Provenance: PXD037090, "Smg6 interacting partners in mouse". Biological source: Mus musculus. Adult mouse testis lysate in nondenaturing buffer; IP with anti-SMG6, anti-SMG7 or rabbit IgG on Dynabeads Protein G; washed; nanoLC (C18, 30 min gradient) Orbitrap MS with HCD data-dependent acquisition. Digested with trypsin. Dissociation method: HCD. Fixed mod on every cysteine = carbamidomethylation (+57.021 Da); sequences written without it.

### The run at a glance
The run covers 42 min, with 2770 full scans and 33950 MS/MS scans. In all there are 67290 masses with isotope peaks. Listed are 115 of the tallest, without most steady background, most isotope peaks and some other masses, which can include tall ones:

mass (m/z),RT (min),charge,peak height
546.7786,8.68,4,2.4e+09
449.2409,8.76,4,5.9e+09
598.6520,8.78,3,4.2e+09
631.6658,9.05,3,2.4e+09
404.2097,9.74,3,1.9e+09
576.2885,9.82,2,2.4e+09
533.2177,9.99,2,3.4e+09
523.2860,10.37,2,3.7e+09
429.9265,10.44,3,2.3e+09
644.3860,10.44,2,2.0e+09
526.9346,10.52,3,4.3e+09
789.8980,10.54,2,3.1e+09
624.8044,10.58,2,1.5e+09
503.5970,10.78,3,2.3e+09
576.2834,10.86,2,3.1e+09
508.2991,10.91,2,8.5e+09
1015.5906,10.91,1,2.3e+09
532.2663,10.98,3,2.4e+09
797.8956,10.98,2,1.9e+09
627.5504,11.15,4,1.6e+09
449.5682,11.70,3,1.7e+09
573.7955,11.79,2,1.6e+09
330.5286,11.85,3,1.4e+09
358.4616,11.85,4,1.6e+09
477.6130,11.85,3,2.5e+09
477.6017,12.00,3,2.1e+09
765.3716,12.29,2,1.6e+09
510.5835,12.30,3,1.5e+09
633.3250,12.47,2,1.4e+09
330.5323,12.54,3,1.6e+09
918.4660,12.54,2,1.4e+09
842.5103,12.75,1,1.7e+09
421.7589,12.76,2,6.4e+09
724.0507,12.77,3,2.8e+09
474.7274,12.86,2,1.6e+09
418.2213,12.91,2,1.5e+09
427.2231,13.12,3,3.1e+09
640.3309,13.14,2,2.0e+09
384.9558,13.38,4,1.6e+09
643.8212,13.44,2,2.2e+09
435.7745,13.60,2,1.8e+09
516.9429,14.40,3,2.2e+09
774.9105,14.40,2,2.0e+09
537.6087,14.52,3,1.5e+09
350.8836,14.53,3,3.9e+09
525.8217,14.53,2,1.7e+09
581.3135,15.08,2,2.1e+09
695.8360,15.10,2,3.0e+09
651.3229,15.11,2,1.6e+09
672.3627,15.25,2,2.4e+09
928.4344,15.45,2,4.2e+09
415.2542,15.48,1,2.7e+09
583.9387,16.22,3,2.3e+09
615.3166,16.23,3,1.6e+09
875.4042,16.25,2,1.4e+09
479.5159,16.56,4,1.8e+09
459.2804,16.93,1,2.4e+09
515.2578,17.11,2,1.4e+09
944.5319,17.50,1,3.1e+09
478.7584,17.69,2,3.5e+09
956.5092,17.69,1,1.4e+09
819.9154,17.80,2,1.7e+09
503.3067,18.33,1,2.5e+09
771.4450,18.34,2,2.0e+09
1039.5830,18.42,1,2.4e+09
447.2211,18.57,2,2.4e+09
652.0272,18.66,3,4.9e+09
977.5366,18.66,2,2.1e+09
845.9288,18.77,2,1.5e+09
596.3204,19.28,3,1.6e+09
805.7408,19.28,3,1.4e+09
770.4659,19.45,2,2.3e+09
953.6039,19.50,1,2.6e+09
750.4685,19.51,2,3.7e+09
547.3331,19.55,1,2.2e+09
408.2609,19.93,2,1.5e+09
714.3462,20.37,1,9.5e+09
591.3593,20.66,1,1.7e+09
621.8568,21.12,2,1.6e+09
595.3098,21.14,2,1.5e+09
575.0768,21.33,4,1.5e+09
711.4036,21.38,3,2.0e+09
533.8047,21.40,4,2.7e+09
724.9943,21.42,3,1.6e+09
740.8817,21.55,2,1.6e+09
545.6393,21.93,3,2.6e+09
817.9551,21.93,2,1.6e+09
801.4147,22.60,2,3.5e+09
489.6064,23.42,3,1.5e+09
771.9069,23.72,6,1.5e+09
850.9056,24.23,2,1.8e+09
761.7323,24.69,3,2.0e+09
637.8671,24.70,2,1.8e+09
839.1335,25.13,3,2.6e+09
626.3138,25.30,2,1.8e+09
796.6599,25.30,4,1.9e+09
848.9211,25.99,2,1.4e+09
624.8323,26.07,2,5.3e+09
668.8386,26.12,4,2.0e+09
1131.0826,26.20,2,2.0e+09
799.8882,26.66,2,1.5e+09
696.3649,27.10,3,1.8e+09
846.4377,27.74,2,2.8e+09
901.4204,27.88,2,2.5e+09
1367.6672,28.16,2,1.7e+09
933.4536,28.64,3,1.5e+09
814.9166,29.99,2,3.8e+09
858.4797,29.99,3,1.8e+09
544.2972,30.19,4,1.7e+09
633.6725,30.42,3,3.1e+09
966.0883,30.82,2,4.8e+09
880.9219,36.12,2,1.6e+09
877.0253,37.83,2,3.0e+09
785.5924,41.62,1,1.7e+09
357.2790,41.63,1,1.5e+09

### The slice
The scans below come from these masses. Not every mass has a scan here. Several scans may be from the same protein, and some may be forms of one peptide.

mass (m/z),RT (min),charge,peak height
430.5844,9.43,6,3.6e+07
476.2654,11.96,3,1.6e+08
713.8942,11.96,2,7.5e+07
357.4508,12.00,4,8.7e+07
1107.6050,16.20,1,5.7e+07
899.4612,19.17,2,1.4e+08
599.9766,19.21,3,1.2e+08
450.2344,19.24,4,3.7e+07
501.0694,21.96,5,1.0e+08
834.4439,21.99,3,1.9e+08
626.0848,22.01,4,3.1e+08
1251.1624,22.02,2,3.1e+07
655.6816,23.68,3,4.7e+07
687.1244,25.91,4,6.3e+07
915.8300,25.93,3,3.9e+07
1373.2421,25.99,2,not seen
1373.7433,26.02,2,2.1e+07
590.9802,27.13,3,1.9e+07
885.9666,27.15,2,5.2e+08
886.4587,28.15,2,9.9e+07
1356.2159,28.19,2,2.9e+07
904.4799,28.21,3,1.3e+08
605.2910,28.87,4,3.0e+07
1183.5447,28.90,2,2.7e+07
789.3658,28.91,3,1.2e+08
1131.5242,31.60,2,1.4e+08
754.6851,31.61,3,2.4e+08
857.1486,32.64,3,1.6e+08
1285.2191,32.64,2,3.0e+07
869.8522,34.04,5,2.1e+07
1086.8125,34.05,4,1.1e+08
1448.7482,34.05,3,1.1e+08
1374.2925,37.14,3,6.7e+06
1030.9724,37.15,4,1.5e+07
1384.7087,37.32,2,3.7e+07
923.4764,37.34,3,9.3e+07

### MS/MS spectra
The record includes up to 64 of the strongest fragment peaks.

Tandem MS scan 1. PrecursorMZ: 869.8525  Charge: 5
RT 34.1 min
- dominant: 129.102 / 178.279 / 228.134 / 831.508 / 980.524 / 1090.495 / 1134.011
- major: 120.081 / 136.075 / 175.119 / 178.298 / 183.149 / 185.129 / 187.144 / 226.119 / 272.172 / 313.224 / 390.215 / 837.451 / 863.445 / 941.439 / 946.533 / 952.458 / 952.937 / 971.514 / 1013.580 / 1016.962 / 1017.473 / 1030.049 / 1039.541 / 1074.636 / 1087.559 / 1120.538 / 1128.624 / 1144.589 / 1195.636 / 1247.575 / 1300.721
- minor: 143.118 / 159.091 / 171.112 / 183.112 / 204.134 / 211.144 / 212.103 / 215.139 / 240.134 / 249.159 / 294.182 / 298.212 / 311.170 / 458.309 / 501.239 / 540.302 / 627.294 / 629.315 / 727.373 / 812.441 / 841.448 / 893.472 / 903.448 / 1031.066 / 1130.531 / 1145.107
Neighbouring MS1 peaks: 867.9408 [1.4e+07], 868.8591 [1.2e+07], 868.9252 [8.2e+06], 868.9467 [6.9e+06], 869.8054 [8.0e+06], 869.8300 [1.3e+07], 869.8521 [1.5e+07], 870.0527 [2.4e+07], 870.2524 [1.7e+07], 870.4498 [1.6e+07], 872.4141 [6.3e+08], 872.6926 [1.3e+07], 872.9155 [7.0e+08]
Peak annotations: 175.12 y1; 458.31 y4; 831.51 y7; 946.53 y8; 1074.64 y9; 980.52 y17²⁺; 1030.05 y18²⁺; 1087.56 y19²⁺; 185.13 b2; 298.21 b3; 1120.54 b11; 971.51 y17-H2O²⁺; 311.17 internal VNP; 540.30 internal PITLD; 627.29 internal PQQCL; 136.08 immonium Y
Putative peptide: LALYTACGGVNPQQCLPITLDVGTENEELLKDPLYIGLR at M+1 (probable, 90%)

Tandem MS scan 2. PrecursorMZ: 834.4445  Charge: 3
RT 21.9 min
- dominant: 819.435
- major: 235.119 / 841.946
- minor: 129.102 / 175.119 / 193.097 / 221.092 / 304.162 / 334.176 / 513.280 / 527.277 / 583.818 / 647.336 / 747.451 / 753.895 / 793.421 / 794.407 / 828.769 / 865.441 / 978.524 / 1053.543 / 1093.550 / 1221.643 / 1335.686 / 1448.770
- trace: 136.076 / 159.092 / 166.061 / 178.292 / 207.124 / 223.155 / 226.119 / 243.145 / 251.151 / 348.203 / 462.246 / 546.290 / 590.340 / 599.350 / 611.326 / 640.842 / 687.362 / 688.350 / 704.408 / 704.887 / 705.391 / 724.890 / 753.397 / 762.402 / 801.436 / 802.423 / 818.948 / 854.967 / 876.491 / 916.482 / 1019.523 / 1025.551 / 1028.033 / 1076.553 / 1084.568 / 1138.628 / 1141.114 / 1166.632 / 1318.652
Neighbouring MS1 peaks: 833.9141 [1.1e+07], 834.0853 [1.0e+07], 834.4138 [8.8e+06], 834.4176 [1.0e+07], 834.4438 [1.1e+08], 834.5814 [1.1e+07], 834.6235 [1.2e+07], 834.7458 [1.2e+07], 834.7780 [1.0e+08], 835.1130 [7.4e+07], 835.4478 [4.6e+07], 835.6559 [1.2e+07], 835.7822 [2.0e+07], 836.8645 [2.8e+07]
Peak annotations: 175.12 y1; 304.16 y2; 546.29 y4; 647.34 y5; 794.41 y6; 865.44 y7; 978.52 y8; 1093.55 y9; 1221.64 y10; 611.33 y10²⁺; 1335.69 y11; 1448.77 y12; 724.89 y12²⁺; 793.42 y13²⁺; 841.95 y14²⁺; 1028.03 y17²⁺; 1084.57 y18²⁺; 1141.11 y19²⁺; 221.09 b2; 334.18 b3; 704.41 b6; 819.44 b7; 916.48 b8; 1053.54 b9; 527.28 b9²⁺; 1166.63 b10; 583.82 b10²⁺; 640.84 b11²⁺; 704.89 b12²⁺; 762.40 b13²⁺; 818.95 b14²⁺; 1318.65 y11-NH3; 1019.52 y17-NH3²⁺; 753.40 b13-H2O²⁺; 753.90 b13-NH3²⁺; 193.10 a2; 1025.55 a9; 1138.63 a10; 828.77 p-NH3³⁺; 207.12 internal PH-CO; 223.16 internal HL-CO; 235.12 internal PH; 243.15 internal NK; 251.15 internal HL; 348.20 internal PHL; 462.25 internal PHLN; 590.34 internal PHLNK; 136.08 immonium Y
Putative peptide: GYLLTRDPHLNKDLAFTLEER (confident, 99%)

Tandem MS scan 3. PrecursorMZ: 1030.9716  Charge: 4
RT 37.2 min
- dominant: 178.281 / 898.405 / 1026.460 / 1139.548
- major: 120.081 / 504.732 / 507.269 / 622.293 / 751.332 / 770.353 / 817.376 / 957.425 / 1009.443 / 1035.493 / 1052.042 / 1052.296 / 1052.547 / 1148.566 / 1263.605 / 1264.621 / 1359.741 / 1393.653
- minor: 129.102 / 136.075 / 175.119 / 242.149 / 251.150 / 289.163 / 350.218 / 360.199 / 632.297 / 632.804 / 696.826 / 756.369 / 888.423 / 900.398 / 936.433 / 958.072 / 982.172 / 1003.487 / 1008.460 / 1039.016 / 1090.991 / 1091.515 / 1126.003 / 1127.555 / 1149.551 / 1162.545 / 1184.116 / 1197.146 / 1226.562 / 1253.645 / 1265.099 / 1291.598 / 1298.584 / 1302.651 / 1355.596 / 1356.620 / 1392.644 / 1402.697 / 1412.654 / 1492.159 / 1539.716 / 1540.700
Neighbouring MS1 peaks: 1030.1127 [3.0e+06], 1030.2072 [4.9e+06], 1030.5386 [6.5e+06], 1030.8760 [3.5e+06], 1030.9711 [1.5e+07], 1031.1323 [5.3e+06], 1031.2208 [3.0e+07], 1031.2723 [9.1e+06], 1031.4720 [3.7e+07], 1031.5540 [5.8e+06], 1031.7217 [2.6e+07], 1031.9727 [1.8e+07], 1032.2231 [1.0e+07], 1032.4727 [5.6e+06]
Peak annotations: 175.12 y1; 289.16 y2; 360.20 y3; 507.27 y4; 622.29 y5; 751.33 y6; 898.41 y7; 1026.46 y8; 1139.55 y9; 1412.65 y11; 1126.00 y19²⁺; 1291.60 y22²⁺; 817.38 b7; 888.42 b8; 1035.49 b9; 1148.57 b10; 1263.61 b11; 632.30 b11²⁺; 1392.64 b12; 696.83 b12²⁺; 1539.72 b13; 770.35 b13²⁺; 900.40 b15²⁺; 1008.46 y8-H2O; 1009.44 y8-NH3; 504.73 y8-H2O²⁺; 1356.62 y23-NH3²⁺; 120.08 b2-NH3²⁺; 242.15 internal IQ; 136.08 immonium Y; 1393.65 b12 M+1
Putative peptide: VRGPEYDAFLDEFMEAASSKYGMNCLIQFEDFANR (confident, 99%)

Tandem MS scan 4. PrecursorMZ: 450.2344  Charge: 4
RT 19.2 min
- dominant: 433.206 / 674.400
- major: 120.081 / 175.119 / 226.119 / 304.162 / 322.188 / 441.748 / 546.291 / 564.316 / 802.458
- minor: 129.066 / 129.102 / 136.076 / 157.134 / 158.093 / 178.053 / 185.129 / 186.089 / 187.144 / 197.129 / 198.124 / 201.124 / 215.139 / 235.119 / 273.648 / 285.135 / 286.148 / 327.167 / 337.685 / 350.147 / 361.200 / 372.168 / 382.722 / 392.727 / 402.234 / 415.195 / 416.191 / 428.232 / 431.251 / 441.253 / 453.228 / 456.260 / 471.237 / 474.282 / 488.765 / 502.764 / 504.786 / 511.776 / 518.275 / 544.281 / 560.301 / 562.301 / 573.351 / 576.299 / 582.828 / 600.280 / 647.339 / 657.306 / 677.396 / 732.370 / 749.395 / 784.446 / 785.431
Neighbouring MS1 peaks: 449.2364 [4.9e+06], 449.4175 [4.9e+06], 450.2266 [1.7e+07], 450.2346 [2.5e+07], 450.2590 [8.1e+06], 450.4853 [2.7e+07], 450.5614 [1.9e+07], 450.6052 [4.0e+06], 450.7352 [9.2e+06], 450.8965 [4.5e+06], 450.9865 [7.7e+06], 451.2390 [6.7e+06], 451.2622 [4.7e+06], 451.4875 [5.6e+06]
Relative to scan 2, this peptide measures about 703.40 Da lighter. The peaks in common include that scan's y1, y2, y4 and y5. Shifted by that mass: scan 2's b9 to 350.15 (b3 here).
Peak annotations: 175.12 y1; 304.16 y2; 433.21 y3; 546.29 y4; 273.65 y4²⁺; 647.34 y5; 350.15 b3; 502.76 b9²⁺; 576.30 b10²⁺; 158.09 y1-NH3; 415.20 y3-H2O; 120.08 immonium F
Putative peptide: DPHLNKDLAFTLEER (confident, 99%)
Probably mixed in: HFSVEGQLEFR/3 at m/z 450.23, with 285.14 b2; 322.19 y2; 372.17 b3; 471.24 b4; 564.32 y4; 600.28 b5; 657.31 b6; 749.40 y6

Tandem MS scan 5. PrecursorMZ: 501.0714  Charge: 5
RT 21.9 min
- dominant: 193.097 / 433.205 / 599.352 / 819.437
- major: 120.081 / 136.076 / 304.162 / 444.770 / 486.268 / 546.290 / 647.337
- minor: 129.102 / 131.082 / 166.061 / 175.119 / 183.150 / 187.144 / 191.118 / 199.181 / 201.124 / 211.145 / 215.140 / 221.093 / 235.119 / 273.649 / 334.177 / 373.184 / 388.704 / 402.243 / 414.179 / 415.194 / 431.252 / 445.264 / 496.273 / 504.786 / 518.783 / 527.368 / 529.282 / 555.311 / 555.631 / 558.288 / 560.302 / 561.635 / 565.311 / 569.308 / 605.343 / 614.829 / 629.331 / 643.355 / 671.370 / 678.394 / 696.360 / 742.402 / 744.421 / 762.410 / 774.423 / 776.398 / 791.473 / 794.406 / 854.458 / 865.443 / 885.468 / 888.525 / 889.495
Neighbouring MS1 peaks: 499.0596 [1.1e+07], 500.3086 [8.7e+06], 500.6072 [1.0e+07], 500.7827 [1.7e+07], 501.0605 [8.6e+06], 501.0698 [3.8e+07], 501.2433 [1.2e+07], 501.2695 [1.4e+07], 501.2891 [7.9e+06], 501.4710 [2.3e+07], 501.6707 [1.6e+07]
The same neutral mass as scan 2, at another charge and at about the same time. The peaks in common include that scan's b7, b13²⁺, y1, y2, y4, y5, y6 and y7.
Peak annotations: 175.12 y1; 304.16 y2; 433.21 y3; 546.29 y4; 273.65 y4²⁺; 647.34 y5; 794.41 y6; 865.44 y7; 529.28 y13³⁺; 561.64 y14³⁺; 221.09 b2; 334.18 b3; 819.44 b7; 762.41 b13²⁺; 854.46 b15²⁺; 415.19 y3-H2O; 629.33 y5-H2O; 388.70 y6-H2O²⁺; 193.10 a2; 187.14 internal LT-CO; 215.14 internal LT; 235.12 internal PH; 373.18 internal TRD; 486.27 internal LTRD; 120.08 immonium F; 136.08 immonium Y
Putative peptide: GYLLTRDPHLNKDLAFTLEER (confident, 99%)

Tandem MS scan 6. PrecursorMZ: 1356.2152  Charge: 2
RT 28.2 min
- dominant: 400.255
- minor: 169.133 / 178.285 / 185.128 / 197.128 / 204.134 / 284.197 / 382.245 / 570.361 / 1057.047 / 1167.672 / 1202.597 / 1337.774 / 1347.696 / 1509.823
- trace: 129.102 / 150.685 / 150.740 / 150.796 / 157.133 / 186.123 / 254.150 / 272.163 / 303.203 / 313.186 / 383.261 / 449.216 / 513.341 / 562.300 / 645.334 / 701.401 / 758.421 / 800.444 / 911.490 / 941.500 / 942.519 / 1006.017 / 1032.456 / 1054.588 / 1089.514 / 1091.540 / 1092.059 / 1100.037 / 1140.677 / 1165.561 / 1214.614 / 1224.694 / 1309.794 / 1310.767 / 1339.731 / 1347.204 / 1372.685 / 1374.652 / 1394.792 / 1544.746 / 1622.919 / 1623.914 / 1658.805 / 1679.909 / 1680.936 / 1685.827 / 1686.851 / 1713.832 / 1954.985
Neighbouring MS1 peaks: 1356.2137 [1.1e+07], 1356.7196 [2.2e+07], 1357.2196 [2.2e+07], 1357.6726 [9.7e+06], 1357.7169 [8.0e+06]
Peak annotations: 204.13 y2; 303.20 y3; 400.26 y4; 513.34 y5; 570.36 y6; 701.40 y7; 758.42 y8; 1089.51 y11; 1202.60 y12; 1374.65 y14; 1544.75 y16; 1057.05 y21²⁺; 1214.61 y24²⁺; 185.13 b2; 284.20 b3; 383.26 b4; 941.50 b9; 1054.59 b10; 1167.67 b11; 1224.69 b12; 1337.77 b13; 1394.79 b14; 1509.82 b15; 1622.92 b16; 1006.02 b20²⁺; 1100.04 b22²⁺; 129.10 y1-H2O; 186.12 y2-H2O; 382.25 y4-H2O; 1091.54 b22-NH3²⁺; 157.13 a2; 1347.20 p-H2O²⁺; 1347.70 p-NH3²⁺; 169.13 internal PV-CO; 197.13 internal PV; 254.15 internal PVG; 1623.91 b16 M+1
Putative peptide: AIVVTDGERILGLGDLGCNGMGIPVGK (confident, 99%)

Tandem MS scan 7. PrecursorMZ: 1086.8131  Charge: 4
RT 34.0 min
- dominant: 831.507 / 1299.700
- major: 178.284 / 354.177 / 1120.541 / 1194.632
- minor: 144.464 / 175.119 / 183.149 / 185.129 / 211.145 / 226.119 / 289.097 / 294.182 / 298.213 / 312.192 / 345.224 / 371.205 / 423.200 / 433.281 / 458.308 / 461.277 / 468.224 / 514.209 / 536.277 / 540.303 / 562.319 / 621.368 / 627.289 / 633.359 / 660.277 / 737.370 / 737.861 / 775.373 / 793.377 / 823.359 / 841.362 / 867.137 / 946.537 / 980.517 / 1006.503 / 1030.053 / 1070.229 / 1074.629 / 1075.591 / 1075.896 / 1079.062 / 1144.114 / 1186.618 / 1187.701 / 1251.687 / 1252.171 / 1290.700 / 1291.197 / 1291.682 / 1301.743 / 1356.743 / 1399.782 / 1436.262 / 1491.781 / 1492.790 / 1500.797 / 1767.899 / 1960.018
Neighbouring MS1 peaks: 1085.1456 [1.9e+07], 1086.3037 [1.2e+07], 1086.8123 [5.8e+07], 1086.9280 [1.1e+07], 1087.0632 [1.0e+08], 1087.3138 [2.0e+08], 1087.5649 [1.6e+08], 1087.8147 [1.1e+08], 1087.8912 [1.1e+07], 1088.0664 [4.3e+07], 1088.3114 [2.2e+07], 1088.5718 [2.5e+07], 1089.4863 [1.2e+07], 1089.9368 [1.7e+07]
Peak annotations: 175.12 y1; 345.22 y3; 458.31 y4; 621.37 y5; 831.51 y7; 946.54 y8; 1074.63 y9; 1187.70 y10; 1960.02 y17; 980.52 y17²⁺; 1030.05 y18²⁺; 1144.11 y20²⁺; 1194.63 y21²⁺; 1299.70 y23²⁺; 1436.26 y25²⁺; 185.13 b2; 298.21 b3; 461.28 b4; 562.32 b5; 633.36 b6; 793.38 b7; 1006.50 b10; 1120.54 b11; 1079.06 y19-NH3²⁺; 1290.70 y23-H2O²⁺; 1291.20 y23-NH3²⁺; 1491.78 y26-NH3²⁺; 1767.90 y32-NH3²⁺; 775.37 b7-H2O; 433.28 a4; 183.15 internal LP-CO; 211.15 internal LP; 226.12 internal PQ; 289.10 internal QC; 294.18 internal PIT-H2O; 312.19 internal PIT; 354.18 internal PQQ; 514.21 internal PQQC; 540.30 internal PITLD; 627.29 internal PQQCL
Putative peptide: LALYTACGGVNPQQCLPITLDVGTENEELLKDPLYIGLR (confident, 99%)

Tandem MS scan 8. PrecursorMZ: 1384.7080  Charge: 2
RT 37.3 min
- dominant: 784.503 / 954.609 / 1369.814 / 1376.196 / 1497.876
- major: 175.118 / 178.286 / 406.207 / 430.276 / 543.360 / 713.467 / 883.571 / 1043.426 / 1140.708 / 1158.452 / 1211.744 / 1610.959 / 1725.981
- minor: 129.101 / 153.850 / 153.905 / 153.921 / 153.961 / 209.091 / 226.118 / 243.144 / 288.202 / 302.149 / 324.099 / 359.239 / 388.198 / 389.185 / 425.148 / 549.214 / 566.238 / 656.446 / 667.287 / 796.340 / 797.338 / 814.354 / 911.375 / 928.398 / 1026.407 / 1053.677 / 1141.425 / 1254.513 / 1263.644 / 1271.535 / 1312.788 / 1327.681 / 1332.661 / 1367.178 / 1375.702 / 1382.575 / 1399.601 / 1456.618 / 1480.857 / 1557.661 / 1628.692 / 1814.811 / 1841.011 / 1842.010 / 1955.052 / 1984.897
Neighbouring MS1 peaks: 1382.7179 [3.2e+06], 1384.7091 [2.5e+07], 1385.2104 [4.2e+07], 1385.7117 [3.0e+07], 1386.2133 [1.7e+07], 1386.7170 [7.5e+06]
Peak annotations: 175.12 y1; 288.20 y2; 359.24 y3; 430.28 y4; 543.36 y5; 656.45 y6; 713.47 y7; 784.50 y8; 883.57 y9; 954.61 y10; 1053.68 y11; 1140.71 y12; 1211.74 y13; 1312.79 y14; 1369.81 y15; 1497.88 y16; 1610.96 y17; 1725.98 y18; 1841.01 y19; 1955.05 y20; 1263.64 y24²⁺; 1327.68 y25²⁺; 243.14 b2; 406.21 b3; 566.24 b4; 667.29 b5; 814.35 b6; 928.40 b7; 1043.43 b8; 1158.45 b9; 1271.54 b10; 1399.60 b11; 1456.62 b12; 1557.66 b13; 1628.69 b14; 1814.81 b16; 1984.90 b18; 1480.86 y16-NH3; 226.12 b2-NH3; 388.20 b3-H2O; 389.19 b3-NH3; 549.21 b4-NH3; 796.34 b6-H2O; 911.38 b7-NH3; 1141.43 b9-NH3; 1254.51 b10-NH3; 1382.58 b11-NH3; 1375.70 p-H2O²⁺; 1376.20 p-NH3²⁺; 324.10 internal YC; 425.15 internal YCT; 797.34 b6-H2O M+1; 1842.01 y19 M+1
Putative peptide: NKYCTFNDDIQGTASVAVAGLLAALR (confident, 99%)

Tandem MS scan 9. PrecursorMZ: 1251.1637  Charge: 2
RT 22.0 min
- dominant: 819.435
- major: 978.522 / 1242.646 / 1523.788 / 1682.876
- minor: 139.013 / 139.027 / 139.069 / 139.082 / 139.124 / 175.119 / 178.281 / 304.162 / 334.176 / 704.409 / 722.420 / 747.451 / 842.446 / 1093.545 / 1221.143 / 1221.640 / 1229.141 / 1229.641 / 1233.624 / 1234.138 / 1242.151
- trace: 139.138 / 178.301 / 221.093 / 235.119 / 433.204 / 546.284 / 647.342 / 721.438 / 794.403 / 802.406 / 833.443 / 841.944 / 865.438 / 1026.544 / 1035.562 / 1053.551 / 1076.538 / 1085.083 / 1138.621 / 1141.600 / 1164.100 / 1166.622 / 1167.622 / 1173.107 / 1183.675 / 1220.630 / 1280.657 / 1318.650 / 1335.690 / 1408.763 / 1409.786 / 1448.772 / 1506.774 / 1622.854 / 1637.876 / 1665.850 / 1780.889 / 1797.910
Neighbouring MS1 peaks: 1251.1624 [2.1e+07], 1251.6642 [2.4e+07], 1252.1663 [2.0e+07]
The same neutral mass as scan 2, at another charge and at about the same time. Shared peaks include that scan's y6, y7, y8, y9, y10, y11, y12 and y14²⁺.
Peak annotations: 175.12 y1; 304.16 y2; 433.20 y3; 546.28 y4; 647.34 y5; 794.40 y6; 865.44 y7; 978.52 y8; 1093.55 y9; 1221.64 y10; 1335.69 y11; 1448.77 y12; 1682.88 y14; 841.94 y14²⁺; 1797.91 y15; 221.09 b2; 334.18 b3; 704.41 b6; 819.44 b7; 1053.55 b9; 1166.62 b10; 1280.66 b11; 1408.76 b12; 1523.79 b13; 1164.10 b20²⁺; 1076.54 y9-NH3; 1318.65 y11-NH3; 1665.85 y14-NH3; 833.44 y14-NH3²⁺; 1780.89 y15-NH3; 802.41 b7-NH3; 1506.77 b13-NH3; 1026.54 b18-NH3²⁺; 1242.15 p-H2O²⁺; 1242.65 p-NH3²⁺; 235.12 internal PH; 842.45 y14²⁺ M+1; 1167.62 b10 M+1
Putative peptide: GYLLTRDPHLNKDLAFTLEER (confident, 99%)

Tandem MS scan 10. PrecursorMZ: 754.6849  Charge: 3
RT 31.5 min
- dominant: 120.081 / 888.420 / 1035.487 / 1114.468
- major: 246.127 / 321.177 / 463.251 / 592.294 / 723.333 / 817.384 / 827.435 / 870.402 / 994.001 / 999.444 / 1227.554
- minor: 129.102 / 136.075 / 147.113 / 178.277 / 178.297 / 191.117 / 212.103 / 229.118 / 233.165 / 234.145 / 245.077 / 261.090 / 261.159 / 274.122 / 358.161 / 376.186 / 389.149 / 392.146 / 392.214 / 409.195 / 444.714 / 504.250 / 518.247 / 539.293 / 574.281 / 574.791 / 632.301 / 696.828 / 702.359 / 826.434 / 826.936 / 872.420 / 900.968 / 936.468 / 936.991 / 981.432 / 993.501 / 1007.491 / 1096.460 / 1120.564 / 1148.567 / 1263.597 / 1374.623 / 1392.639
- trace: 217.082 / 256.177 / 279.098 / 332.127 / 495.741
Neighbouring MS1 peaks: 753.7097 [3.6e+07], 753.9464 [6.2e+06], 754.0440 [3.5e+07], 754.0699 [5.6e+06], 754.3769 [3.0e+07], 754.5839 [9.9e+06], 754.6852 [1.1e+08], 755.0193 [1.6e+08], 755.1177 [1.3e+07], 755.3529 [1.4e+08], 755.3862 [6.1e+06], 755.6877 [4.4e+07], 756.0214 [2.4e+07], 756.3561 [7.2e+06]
Against scan 3, this peptide measures about 1858.82 Da lighter. Shared peaks include scan 3's b7, b8, b9, b10, b11, b11²⁺, b12 and b12²⁺.
Peak annotations: 147.11 y1; 234.15 y2; 321.18 y3; 392.21 y4; 463.25 y5; 592.29 y6; 723.33 y7; 870.40 y8; 999.44 y9; 1114.47 y10; 1227.55 y11; 1374.62 y12; 256.18 b2; 539.29 b5; 702.36 b6; 817.38 b7; 409.20 b7²⁺; 888.42 b8; 444.71 b8²⁺; 1035.49 b9; 518.25 b9²⁺; 1148.57 b10; 574.79 b10²⁺; 1263.60 b11; 632.30 b11²⁺; 1392.64 b12; 696.83 b12²⁺; 129.10 y1-H2O; 574.28 y6-H2O; 981.43 y9-H2O; 1096.46 y10-H2O; 120.08 b2-NH3²⁺; 1007.49 a9; 217.08 internal DE-CO; 229.12 internal LD; 233.17 internal FL-CO; 245.08 internal DE; 261.09 internal ME; 261.16 internal FL; 279.10 internal YD; 332.13 internal MEA; 358.16 internal LDE; 376.19 internal FLD; 392.15 internal DEF; 136.08 immonium Y
Putative peptide: VRGPEYDAFLDEFMEAASSK (confident, 99%)

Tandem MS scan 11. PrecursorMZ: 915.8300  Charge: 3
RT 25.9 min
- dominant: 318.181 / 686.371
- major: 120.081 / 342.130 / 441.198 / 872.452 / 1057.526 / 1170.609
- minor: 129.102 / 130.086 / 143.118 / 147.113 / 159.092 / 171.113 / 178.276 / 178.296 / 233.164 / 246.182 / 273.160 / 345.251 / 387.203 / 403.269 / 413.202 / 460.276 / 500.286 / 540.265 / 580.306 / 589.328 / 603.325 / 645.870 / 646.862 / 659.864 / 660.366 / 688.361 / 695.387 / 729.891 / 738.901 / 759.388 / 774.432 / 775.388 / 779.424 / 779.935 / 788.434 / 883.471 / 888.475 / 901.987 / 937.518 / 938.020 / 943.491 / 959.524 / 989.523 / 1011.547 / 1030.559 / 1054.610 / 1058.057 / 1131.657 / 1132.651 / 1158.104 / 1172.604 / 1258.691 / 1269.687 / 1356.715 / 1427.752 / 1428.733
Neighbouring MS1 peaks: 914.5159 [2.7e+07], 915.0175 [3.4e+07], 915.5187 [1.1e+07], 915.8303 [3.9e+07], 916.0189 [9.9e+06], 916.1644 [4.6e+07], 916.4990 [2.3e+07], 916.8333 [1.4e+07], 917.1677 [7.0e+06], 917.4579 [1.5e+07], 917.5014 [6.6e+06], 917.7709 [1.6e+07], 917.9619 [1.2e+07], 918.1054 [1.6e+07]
Peak annotations: 147.11 y1; 246.18 y2; 345.25 y3; 460.28 y4; 589.33 y5; 686.37 y6; 872.45 y7; 943.49 y8; 1057.53 y9; 1170.61 y10; 1269.69 y11; 1356.72 y12; 1427.75 y13; 989.52 y18²⁺; 1058.06 y19²⁺; 1158.10 y21²⁺; 171.11 b2; 318.18 b3; 883.47 b8; 603.33 b11²⁺; 659.86 b12²⁺; 695.39 b13²⁺; 738.90 b14²⁺; 788.43 b15²⁺; 901.99 b17²⁺; 937.52 b18²⁺; 1030.56 b19²⁺; 129.10 y1-H2O; 130.09 y1-NH3; 500.29 b5-H2O; 729.89 b14-H2O²⁺; 779.42 b15-H2O²⁺; 143.12 a2; 342.13 internal PED; 441.20 internal PEDV; 540.27 internal PEDVV; 120.08 immonium F; 159.09 immonium W; 660.37 b12²⁺ M+1; 938.02 b18²⁺ M+1
Putative peptide: GLFISIHDKGHIASVLNAWPEDVVK (confident, 99%)

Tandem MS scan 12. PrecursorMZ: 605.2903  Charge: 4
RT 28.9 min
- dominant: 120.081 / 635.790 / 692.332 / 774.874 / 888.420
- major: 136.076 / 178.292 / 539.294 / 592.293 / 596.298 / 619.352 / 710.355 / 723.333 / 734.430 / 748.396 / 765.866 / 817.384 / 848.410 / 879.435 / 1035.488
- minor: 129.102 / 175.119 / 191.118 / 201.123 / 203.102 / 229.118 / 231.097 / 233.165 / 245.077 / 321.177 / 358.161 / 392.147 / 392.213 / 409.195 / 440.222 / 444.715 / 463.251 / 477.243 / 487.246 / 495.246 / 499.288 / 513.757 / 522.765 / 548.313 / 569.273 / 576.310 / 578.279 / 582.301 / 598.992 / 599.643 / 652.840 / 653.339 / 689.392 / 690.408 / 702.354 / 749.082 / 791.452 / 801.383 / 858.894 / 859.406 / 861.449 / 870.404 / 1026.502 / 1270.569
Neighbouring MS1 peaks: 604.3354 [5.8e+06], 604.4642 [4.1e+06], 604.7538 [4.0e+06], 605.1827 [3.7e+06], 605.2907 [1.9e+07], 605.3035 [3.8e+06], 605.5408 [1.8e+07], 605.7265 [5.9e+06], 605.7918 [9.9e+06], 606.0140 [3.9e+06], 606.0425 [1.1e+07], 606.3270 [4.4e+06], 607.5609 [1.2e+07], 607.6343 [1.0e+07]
Peak annotations: none made
Putative peptide: none found

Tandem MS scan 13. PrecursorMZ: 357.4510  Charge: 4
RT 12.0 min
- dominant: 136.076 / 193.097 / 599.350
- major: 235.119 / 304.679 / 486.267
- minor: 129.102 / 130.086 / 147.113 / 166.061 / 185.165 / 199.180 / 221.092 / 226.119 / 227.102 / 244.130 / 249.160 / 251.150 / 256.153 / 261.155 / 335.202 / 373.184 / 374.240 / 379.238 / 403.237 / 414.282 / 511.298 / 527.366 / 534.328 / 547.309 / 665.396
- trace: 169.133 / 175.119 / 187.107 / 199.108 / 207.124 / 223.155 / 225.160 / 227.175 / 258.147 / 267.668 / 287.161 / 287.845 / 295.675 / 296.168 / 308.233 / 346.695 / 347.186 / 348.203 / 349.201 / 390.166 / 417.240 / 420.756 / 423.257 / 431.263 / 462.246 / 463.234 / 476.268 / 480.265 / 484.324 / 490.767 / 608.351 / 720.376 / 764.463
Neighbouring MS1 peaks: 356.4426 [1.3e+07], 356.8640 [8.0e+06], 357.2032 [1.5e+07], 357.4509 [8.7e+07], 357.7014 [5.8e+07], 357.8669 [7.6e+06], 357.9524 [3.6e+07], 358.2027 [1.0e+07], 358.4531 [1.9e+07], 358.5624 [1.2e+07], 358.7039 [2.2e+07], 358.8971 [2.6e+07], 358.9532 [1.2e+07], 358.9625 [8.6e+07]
Relative to scan 2, the neutral mass is about 1074.54 Da lighter. The peaks in common include scan 2's b2. Moved by the same mass, divided by the ion's charge: scan 2's y11 to 261.16 (y2 here), y12 to 374.24 (y3 here), y13²⁺ to 256.15 (y4²⁺ here), y14²⁺ to 304.68 (y5²⁺ here), y17²⁺ to 490.77 (y8²⁺ here).
Peak annotations: 147.11 y1; 261.16 y2; 374.24 y3; 511.30 y4; 256.15 y4²⁺; 608.35 y5; 304.68 y5²⁺; 490.77 y8²⁺; 547.31 y9²⁺; 221.09 b2; 129.10 y1-H2O; 130.09 y1-NH3; 244.13 y2-NH3; 296.17 y5-NH3²⁺; 193.10 a2; 476.27 p³⁺; 199.18 internal LL-CO; 207.12 internal PH-CO; 223.16 internal HL-CO; 227.18 internal LL; 235.12 internal PH; 251.15 internal HL; 348.20 internal PHL; 373.18 internal TRD; 462.25 internal PHLN; 484.32 internal LLTR; 486.27 internal LTRD; 136.08 immonium Y
Putative peptide: GYLLTRDPHLNK (confident, 99%)

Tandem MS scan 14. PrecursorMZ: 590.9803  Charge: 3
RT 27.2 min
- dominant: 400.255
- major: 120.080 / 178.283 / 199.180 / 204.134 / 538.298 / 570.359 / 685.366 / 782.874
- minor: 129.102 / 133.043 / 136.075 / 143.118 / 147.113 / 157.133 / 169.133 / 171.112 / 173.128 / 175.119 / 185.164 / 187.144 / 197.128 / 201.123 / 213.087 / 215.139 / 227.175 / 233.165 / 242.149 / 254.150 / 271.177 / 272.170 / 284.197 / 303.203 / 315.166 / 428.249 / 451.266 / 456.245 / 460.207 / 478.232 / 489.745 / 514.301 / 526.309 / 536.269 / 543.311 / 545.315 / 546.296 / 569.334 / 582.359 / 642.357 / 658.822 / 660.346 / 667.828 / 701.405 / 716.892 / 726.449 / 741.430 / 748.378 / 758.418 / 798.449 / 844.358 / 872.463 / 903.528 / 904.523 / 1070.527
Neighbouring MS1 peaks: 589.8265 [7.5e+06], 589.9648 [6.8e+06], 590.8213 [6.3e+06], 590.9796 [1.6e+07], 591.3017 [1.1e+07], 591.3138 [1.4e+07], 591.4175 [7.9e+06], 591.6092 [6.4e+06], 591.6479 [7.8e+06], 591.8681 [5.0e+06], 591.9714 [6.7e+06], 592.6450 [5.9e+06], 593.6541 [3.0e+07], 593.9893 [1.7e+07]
Compared with scan 6, the neutral mass is about 940.50 Da lighter. Recurring here: scan 6's y2, y3, y4, y6, y7 and y8. Shifted by that mass: scan 6's b11 to 227.18 (b2 here), b12 to 284.20 (b3 here), b15 to 569.33 (b6 here).
Peak annotations: 147.11 y1; 204.13 y2; 303.20 y3; 400.26 y4; 570.36 y6; 701.41 y7; 758.42 y8; 872.46 y9; 227.18 b2; 284.20 b3; 569.33 b6; 1070.53 b11; 129.10 y1-H2O; 199.18 a2; 254.15 internal PVG; 133.04 immonium C(cam)
Putative peptide: ILGLGDLGCNGMGIPVGK (confident, 99%)

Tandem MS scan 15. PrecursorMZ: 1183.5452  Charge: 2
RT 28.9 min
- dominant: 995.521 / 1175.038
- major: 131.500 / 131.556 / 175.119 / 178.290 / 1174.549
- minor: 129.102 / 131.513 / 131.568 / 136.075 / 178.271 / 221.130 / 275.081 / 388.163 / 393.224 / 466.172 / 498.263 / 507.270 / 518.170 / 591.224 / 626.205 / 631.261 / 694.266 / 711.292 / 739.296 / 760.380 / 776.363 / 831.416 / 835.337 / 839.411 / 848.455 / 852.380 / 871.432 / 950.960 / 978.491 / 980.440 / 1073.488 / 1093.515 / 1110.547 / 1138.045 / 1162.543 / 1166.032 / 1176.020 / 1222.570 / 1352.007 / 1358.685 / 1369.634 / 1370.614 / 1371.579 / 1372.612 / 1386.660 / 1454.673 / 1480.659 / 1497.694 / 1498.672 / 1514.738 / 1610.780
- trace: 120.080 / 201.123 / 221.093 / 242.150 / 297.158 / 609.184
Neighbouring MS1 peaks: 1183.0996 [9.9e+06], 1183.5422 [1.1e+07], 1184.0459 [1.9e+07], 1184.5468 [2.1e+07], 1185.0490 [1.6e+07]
Peak annotations: 175.12 y1; 393.22 y3; 507.27 y4; 848.46 y7; 995.52 y8; 1110.55 y9; 1386.66 y11; 1514.74 y12; 950.96 y15²⁺; 1073.49 y17²⁺; 221.09 b2; 466.17 b4; 626.21 b5; 739.30 b6; 852.38 b7; 980.44 b8; 1371.58 b11; 760.38 y6-NH3; 831.42 y7-NH3; 978.49 y8-NH3; 1093.52 y9-NH3; 1222.57 y10-NH3; 1369.63 y11-NH3; 1497.69 y12-NH3; 1610.78 y13-NH3; 609.18 b5-NH3; 835.34 b7-NH3; 1174.55 p-H2O²⁺; 1175.04 p-NH3²⁺; 242.15 internal IQ; 275.08 internal NC; 120.08 immonium F; 136.08 immonium Y
Putative peptide: YGMNCLIQFEDFANRNAFR (confident, 99%)

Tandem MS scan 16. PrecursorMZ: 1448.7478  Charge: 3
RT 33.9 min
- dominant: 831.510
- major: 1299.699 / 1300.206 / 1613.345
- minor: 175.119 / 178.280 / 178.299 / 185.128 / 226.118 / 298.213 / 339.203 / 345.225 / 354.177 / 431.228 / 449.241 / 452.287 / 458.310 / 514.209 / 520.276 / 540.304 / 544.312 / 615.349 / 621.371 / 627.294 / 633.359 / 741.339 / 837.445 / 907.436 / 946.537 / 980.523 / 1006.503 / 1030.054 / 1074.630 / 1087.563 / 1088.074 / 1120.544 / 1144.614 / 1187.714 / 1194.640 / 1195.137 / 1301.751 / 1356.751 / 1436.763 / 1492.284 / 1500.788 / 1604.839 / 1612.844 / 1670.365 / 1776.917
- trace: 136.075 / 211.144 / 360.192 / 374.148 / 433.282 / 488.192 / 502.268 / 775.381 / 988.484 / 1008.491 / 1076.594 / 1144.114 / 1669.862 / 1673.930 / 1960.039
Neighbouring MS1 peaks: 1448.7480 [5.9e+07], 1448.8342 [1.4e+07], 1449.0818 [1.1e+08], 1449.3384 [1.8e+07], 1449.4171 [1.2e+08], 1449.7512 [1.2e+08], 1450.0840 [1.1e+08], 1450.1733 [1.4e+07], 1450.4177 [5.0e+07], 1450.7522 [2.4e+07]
Same neutral mass as scan 7, at another charge and at about the same time. The peaks in common include scan 7's y9, y10, y17, y17²⁺, y18²⁺, y20²⁺, y21²⁺ and y23²⁺.
Peak annotations: 175.12 y1; 345.23 y3; 458.31 y4; 621.37 y5; 831.51 y7; 946.54 y8; 1074.63 y9; 1187.71 y10; 1960.04 y17; 980.52 y17²⁺; 1030.05 y18²⁺; 1087.56 y19²⁺; 1144.11 y20²⁺; 1194.64 y21²⁺; 1299.70 y23²⁺; 1612.84 y28²⁺; 1669.86 y29²⁺; 185.13 b2; 298.21 b3; 633.36 b6; 907.44 b9; 1006.50 b10; 1120.54 b11; 544.31 b5-H2O; 615.35 b6-H2O; 775.38 b7-H2O; 988.48 b10-H2O; 211.14 internal LP; 226.12 internal PQ; 354.18 internal PQQ; 374.15 internal CGGV; 449.24 internal ALYT; 514.21 internal PQQC; 540.30 internal PITLD; 627.29 internal PQQCL; 136.08 immonium Y; 1088.07 y19²⁺ M+1; 1144.61 y20²⁺ M+1; 1195.14 y21²⁺ M+1; 1300.21 y23²⁺ M+1; 1613.35 y28²⁺ M+1
Putative peptide: LALYTACGGVNPQQCLPITLDVGTENEELLKDPLYIGLR (confident, 99%)

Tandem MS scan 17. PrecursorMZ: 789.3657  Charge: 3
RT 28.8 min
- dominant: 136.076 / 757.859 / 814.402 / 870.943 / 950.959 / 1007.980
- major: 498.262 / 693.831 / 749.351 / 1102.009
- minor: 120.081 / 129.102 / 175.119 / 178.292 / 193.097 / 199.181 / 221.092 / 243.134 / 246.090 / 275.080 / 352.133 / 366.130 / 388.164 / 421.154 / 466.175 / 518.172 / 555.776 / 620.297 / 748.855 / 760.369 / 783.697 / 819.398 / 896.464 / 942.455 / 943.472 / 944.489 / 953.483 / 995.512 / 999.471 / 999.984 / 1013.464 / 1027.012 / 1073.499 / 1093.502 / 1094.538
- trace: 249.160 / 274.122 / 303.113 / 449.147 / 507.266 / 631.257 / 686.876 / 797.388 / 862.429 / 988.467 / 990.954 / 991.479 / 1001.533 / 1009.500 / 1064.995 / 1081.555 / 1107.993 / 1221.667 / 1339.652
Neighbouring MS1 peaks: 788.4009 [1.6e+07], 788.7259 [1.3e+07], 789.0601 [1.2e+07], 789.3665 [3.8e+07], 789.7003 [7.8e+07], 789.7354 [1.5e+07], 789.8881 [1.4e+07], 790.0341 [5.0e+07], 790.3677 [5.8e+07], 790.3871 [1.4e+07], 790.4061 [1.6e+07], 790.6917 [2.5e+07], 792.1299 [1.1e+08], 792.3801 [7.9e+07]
The same neutral mass as scan 15, at another charge and at about the same time. Shared peaks include that scan's b2, b4, y1, y4, y8, y15²⁺ and y17²⁺.
Peak annotations: 175.12 y1; 507.27 y4; 995.51 y8; 498.26 y8²⁺; 555.78 y9²⁺; 620.30 y10²⁺; 693.83 y11²⁺; 757.86 y12²⁺; 814.40 y13²⁺; 870.94 y14²⁺; 950.96 y15²⁺; 1007.98 y16²⁺; 1073.50 y17²⁺; 1102.01 y18²⁺; 221.09 b2; 352.13 b3; 466.18 b4; 748.86 y12-H2O²⁺; 749.35 y12-NH3²⁺; 862.43 y14-NH3²⁺; 999.47 y16-NH3²⁺; 1065.00 y17-NH3²⁺; 449.15 b4-NH3; 193.10 a2; 246.09 internal MN; 274.12 internal CL; 275.08 internal NC; 303.11 internal GMN; 388.16 internal NCL; 120.08 immonium F; 136.08 immonium Y
Putative peptide: YGMNCLIQFEDFANRNAFR (confident, 99%)

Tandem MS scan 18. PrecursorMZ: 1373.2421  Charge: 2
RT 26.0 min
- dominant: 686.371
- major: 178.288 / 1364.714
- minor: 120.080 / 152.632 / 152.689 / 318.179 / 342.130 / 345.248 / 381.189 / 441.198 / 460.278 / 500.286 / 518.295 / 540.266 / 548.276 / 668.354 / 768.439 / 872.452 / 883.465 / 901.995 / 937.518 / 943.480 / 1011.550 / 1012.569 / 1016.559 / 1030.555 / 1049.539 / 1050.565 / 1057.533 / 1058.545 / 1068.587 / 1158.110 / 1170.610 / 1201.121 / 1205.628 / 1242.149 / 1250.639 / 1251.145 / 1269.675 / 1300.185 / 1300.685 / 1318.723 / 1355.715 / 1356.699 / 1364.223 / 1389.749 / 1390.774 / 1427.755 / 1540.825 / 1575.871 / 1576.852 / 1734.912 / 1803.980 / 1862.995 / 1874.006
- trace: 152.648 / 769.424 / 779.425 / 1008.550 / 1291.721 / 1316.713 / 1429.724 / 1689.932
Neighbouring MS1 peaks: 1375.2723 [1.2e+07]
The same neutral mass as scan 11, at another charge and at about the same time. Recurring here: that scan's y7, y8, y9, y10, y11, y12, y13 and y21²⁺.
Peak annotations: 345.25 y3; 460.28 y4; 686.37 y6; 872.45 y7; 943.48 y8; 1057.53 y9; 1170.61 y10; 1269.68 y11; 1356.70 y12; 1427.76 y13; 1540.83 y14; 1734.91 y16; 1863.00 y17; 1158.11 y21²⁺; 318.18 b3; 518.30 b5; 768.44 b7; 883.47 b8; 1011.55 b9; 1068.59 b10; 1205.63 b11; 1318.72 b12; 1389.75 b13; 1575.87 b15; 902.00 b17²⁺; 1874.01 b18; 937.52 b18²⁺; 1030.56 b19²⁺; 1201.12 b22²⁺; 1250.64 b23²⁺; 1300.19 b24²⁺; 668.35 y6-H2O; 1049.54 y19-NH3²⁺; 500.29 b5-H2O; 1050.57 b10-H2O; 779.43 b15-H2O²⁺; 1242.15 b23-NH3²⁺; 1364.22 p-H2O²⁺; 1364.71 p-NH3²⁺; 342.13 internal PED; 381.19 internal HDK; 441.20 internal PEDV; 540.27 internal PEDVV; 120.08 immonium F; 1251.15 b23²⁺ M+1; 1300.69 b24²⁺ M+1
Putative peptide: GLFISIHDKGHIASVLNAWPEDVVK (confident, 99%)

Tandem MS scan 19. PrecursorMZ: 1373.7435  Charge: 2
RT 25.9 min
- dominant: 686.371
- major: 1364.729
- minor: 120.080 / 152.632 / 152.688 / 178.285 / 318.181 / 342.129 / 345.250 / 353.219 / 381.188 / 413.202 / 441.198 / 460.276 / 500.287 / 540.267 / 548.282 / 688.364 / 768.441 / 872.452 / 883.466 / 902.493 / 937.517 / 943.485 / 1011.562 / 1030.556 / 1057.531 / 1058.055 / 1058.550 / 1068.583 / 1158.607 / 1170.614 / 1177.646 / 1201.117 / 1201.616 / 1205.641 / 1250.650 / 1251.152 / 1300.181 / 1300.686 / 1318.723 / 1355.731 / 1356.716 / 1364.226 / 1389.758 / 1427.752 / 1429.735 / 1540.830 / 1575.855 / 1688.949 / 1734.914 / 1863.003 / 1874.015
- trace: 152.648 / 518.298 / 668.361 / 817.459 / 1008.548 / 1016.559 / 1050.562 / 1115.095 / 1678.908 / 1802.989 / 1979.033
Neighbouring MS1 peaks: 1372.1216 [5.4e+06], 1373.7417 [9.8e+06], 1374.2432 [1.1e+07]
Peak annotations: 345.25 y3; 460.28 y4; 686.37 y6; 872.45 y7; 943.49 y8; 1057.53 y9; 1170.61 y10; 1356.72 y12; 1427.75 y13; 1540.83 y14; 1734.91 y16; 1863.00 y17; 1058.06 y19²⁺; 318.18 b3; 518.30 b5; 768.44 b7; 883.47 b8; 1011.56 b9; 1068.58 b10; 1205.64 b11; 1318.72 b12; 1389.76 b13; 1575.86 b15; 1688.95 b16; 1802.99 b17; 1874.02 b18; 937.52 b18²⁺; 1030.56 b19²⁺; 1201.12 b22²⁺; 1250.65 b23²⁺; 1300.18 b24²⁺; 668.36 y6-H2O; 500.29 b5-H2O; 1050.56 b10-H2O; 1177.65 a11; 1364.23 p-H2O²⁺; 1364.73 p-NH3²⁺; 342.13 internal PED; 381.19 internal HDK; 441.20 internal PEDV; 540.27 internal PEDVV; 120.08 immonium F; 1058.55 y19²⁺ M+1; 1201.62 b22²⁺ M+1; 1251.15 b23²⁺ M+1; 1300.69 b24²⁺ M+1
Putative peptide: GLFISIHDKGHIASVLNAWPEDVVK at M+1 (confident, 99%)

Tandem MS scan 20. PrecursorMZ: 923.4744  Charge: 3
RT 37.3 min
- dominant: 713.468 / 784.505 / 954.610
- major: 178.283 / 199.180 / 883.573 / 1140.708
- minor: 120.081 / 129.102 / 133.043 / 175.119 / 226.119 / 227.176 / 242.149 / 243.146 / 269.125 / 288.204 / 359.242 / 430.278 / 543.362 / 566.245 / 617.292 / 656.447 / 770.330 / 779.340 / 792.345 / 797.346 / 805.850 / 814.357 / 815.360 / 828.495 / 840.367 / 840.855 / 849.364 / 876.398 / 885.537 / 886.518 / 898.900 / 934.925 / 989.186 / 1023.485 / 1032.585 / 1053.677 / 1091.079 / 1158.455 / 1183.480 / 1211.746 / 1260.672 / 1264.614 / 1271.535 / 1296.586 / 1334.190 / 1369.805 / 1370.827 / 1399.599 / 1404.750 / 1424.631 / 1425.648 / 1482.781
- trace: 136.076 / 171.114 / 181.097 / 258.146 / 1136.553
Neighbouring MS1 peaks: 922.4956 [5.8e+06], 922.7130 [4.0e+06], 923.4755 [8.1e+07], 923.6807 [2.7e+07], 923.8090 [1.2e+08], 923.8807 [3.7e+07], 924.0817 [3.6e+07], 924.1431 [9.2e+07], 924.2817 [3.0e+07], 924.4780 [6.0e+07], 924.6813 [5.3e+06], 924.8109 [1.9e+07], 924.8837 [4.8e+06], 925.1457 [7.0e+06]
The same neutral mass as scan 8, in a different charge state and at about the same time. The peaks in common include scan 8's y7, y8, y9, y10, y11, y12, y13 and y15.
Peak annotations: 175.12 y1; 288.20 y2; 359.24 y3; 430.28 y4; 543.36 y5; 656.45 y6; 713.47 y7; 784.51 y8; 883.57 y9; 954.61 y10; 1053.68 y11; 1140.71 y12; 1211.75 y13; 1369.81 y15; 243.15 b2; 566.25 b4; 814.36 b6; 1158.46 b9; 1271.54 b10; 1399.60 b11; 779.34 b13²⁺; 226.12 b2-NH3; 770.33 b13-H2O²⁺; 805.85 b14-H2O²⁺; 849.36 b15-H2O²⁺; 898.90 b16-H2O²⁺; 171.11 internal VA; 199.18 internal LL-CO; 227.18 internal LL; 242.15 internal IQ; 258.15 internal ASV; 120.08 immonium F; 133.04 immonium C(cam); 136.08 immonium Y; 815.36 b6 M+1
Putative peptide: NKYCTFNDDIQGTASVAVAGLLAALR (confident, 99%)

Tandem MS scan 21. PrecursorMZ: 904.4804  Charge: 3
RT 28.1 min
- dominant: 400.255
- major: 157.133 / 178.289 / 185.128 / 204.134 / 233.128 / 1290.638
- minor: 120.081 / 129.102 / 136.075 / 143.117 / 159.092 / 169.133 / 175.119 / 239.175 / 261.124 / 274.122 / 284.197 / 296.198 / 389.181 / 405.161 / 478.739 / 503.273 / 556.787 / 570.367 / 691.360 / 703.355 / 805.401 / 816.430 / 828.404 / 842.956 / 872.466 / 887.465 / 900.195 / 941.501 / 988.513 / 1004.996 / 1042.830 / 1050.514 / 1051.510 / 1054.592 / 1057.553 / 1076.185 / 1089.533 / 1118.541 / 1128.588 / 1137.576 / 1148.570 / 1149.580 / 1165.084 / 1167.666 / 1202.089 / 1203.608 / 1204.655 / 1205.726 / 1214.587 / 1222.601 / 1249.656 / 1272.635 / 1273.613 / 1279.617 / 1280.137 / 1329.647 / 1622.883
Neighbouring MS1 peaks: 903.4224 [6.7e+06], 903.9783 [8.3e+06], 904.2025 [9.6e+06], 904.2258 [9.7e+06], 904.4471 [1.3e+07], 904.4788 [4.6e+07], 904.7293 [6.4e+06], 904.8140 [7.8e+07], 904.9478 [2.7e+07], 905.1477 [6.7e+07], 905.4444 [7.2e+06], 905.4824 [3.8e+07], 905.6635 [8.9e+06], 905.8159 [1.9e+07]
Same neutral mass as scan 6, in a different charge state and at about the same time. Shared peaks include that scan's b3, b9, b10, b11, y2, y4, y6 and y11.
Peak annotations: 204.13 y2; 400.26 y4; 570.37 y6; 872.47 y9; 1089.53 y11; 1165.08 y23²⁺; 185.13 b2; 284.20 b3; 941.50 b9; 1054.59 b10; 1167.67 b11; 129.10 y1-H2O; 157.13 a2
Putative peptide: AIVVTDGERILGLGDLGCNGMGIPVGK (probable, 90%)

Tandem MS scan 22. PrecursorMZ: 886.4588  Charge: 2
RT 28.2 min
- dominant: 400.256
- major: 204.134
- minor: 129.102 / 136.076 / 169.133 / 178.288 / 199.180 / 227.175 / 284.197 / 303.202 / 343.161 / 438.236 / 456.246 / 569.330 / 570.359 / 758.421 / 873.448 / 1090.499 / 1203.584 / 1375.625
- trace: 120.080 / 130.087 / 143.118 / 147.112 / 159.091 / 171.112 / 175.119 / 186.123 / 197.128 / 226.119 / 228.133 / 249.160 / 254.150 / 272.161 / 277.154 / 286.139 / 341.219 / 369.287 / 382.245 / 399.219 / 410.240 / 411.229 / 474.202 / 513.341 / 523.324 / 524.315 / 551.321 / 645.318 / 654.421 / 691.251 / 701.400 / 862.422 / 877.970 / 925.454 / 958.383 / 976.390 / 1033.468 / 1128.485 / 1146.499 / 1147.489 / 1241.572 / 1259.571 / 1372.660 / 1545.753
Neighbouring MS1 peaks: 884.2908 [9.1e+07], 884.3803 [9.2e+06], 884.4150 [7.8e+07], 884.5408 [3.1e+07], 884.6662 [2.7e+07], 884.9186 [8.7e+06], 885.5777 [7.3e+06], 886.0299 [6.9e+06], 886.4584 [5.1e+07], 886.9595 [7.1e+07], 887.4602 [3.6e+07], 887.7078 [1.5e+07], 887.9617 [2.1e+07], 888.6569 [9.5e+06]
Relative to scan 14, this peptide measures about 0.98 Da heavier. The peaks in common include scan 14's b6, y1, y2, y3, y4, y6, y7 and y8. Shifted by that mass: scan 14's y9 to 873.45.
Peak annotations: 147.11 y1; 204.13 y2; 303.20 y3; 400.26 y4; 513.34 y5; 570.36 y6; 701.40 y7; 758.42 y8; 873.45 y9; 1090.50 y11; 1203.58 y12; 1375.63 y14; 227.18 b2; 284.20 b3; 569.33 b6; 1259.57 b13; 1372.66 b14; 129.10 y1-H2O; 130.09 y1-NH3; 186.12 y2-H2O; 382.25 y4-H2O; 551.32 b6-H2O; 1241.57 b13-H2O; 199.18 a2; 143.12 internal LG-CO; 169.13 internal PV-CO; 171.11 internal LG; 197.13 internal PV; 228.13 internal GLG; 254.15 internal PVG; 286.14 internal LGD; 341.22 internal LGLG; 343.16 internal GLGD
Putative peptide: ILGLGDLGCN(deam)GMGIPVGK (confident, 99%)

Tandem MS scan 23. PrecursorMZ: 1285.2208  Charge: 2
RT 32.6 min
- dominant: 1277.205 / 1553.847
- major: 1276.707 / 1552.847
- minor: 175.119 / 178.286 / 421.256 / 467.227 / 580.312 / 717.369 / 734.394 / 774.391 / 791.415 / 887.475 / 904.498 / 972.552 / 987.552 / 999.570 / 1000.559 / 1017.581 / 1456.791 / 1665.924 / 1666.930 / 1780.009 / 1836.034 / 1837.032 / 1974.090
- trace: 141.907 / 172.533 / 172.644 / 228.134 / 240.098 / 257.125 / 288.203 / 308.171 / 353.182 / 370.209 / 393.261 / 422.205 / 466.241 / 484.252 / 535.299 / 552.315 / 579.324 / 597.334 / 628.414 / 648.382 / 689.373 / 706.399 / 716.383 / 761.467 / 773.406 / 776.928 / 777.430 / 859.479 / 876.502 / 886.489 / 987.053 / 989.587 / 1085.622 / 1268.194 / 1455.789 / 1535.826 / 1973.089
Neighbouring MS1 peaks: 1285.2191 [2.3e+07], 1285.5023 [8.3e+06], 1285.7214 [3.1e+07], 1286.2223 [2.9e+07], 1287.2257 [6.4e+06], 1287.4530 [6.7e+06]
Peak annotations: 175.12 y1; 288.20 y2; 628.41 y5; 972.55 y8; 1085.62 y9; 1455.79 y12; 1552.85 y13; 776.93 y13²⁺; 1665.92 y14; 1836.03 y16; 1973.09 y17; 987.05 y17²⁺; 257.13 b2; 370.21 b3; 484.25 b4; 597.33 b5; 734.39 b6; 791.42 b7; 904.50 b8; 1017.58 b9; 1535.83 y13-NH3; 240.10 b2-NH3; 353.18 b3-NH3; 466.24 b4-H2O; 467.23 b4-NH3; 579.32 b5-H2O; 580.31 b5-NH3; 716.38 b6-H2O; 717.37 b6-NH3; 773.41 b7-H2O; 774.39 b7-NH3; 886.49 b8-H2O; 887.48 b8-NH3; 999.57 b9-H2O; 1000.56 b9-NH3; 706.40 a6; 876.50 a8; 989.59 a9; 1276.71 p-NH3²⁺; 228.13 internal LN; 308.17 internal IHG; 421.26 internal IHGL; 777.43 y13²⁺ M+1; 1277.21 p-NH3²⁺ M+1; 1456.79 y12 M+1; 1553.85 y13 M+1
Putative peptide: QQLNIHGLLPPCIISQELQVLR (confident, 99%)

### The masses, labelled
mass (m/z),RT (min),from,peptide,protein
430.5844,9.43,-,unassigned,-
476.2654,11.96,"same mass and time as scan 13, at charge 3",GYLLTRDPHLNK,Me1
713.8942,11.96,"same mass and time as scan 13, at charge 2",GYLLTRDPHLNK,Me1
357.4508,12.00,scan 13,GYLLTRDPHLNK,Me1
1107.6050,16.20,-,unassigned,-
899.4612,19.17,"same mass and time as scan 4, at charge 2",DPHLNKDLAFTLEER,Me1
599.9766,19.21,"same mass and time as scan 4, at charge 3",DPHLNKDLAFTLEER,Me1
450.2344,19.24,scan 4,DPHLNKDLAFTLEER,Me1
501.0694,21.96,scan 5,GYLLTRDPHLNKDLAFTLEER,Me1
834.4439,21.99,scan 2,GYLLTRDPHLNKDLAFTLEER,Me1
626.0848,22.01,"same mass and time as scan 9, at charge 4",GYLLTRDPHLNKDLAFTLEER,Me1
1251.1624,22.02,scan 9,GYLLTRDPHLNKDLAFTLEER,Me1
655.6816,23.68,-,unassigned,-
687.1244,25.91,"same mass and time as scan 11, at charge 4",GLFISIHDKGHIASVLNAWPEDVVK,Me1
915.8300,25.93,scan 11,GLFISIHDKGHIASVLNAWPEDVVK,Me1
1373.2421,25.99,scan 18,GLFISIHDKGHIASVLNAWPEDVVK,Me1
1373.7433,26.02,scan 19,GLFISIHDKGHIASVLNAWPEDVVK at M+1,Me1
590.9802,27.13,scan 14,ILGLGDLGCNGMGIPVGK,Me1
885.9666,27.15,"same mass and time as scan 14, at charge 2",ILGLGDLGCNGMGIPVGK,Me1
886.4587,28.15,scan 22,ILGLGDLGCN(deam)GMGIPVGK,Me1
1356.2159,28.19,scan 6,AIVVTDGERILGLGDLGCNGMGIPVGK,Me1
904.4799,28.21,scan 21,AIVVTDGERILGLGDLGCNGMGIPVGK,Me1
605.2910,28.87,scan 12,unassigned,-
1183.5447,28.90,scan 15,YGMNCLIQFEDFANRNAFR,Me1
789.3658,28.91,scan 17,YGMNCLIQFEDFANRNAFR,Me1
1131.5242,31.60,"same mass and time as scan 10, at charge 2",VRGPEYDAFLDEFMEAASSK,Me1
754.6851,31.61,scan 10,VRGPEYDAFLDEFMEAASSK,Me1
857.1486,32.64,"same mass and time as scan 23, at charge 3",QQLNIHGLLPPCIISQELQVLR,Me1
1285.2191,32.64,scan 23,QQLNIHGLLPPCIISQELQVLR,Me1
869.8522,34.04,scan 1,LALYTACGGVNPQQCLPITLDVGTENEELLKDPLYIGLR at M+1,Me1
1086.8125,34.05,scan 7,LALYTACGGVNPQQCLPITLDVGTENEELLKDPLYIGLR,Me1
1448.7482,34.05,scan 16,LALYTACGGVNPQQCLPITLDVGTENEELLKDPLYIGLR,Me1
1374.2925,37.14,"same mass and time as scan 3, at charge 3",VRGPEYDAFLDEFMEAASSKYGMNCLIQFEDFANR,Me1
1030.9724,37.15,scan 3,VRGPEYDAFLDEFMEAASSKYGMNCLIQFEDFANR,Me1
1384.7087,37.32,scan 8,NKYCTFNDDIQGTASVAVAGLLAALR,Me1
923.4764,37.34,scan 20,NKYCTFNDDIQGTASVAVAGLLAALR,Me1

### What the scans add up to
- Scans 1, 2, 3, 4, 5, 6, 7, 8, 9, 10, 11, 13, 14, 15, 16, 17, 18, 19, 20, 21, 22 and 23: 12 peptides of NADP-dependent malic enzyme (Me1, P06801). These scans cover residues 15-57, 122-212, 216-254 and 261-286 of its 572 residues.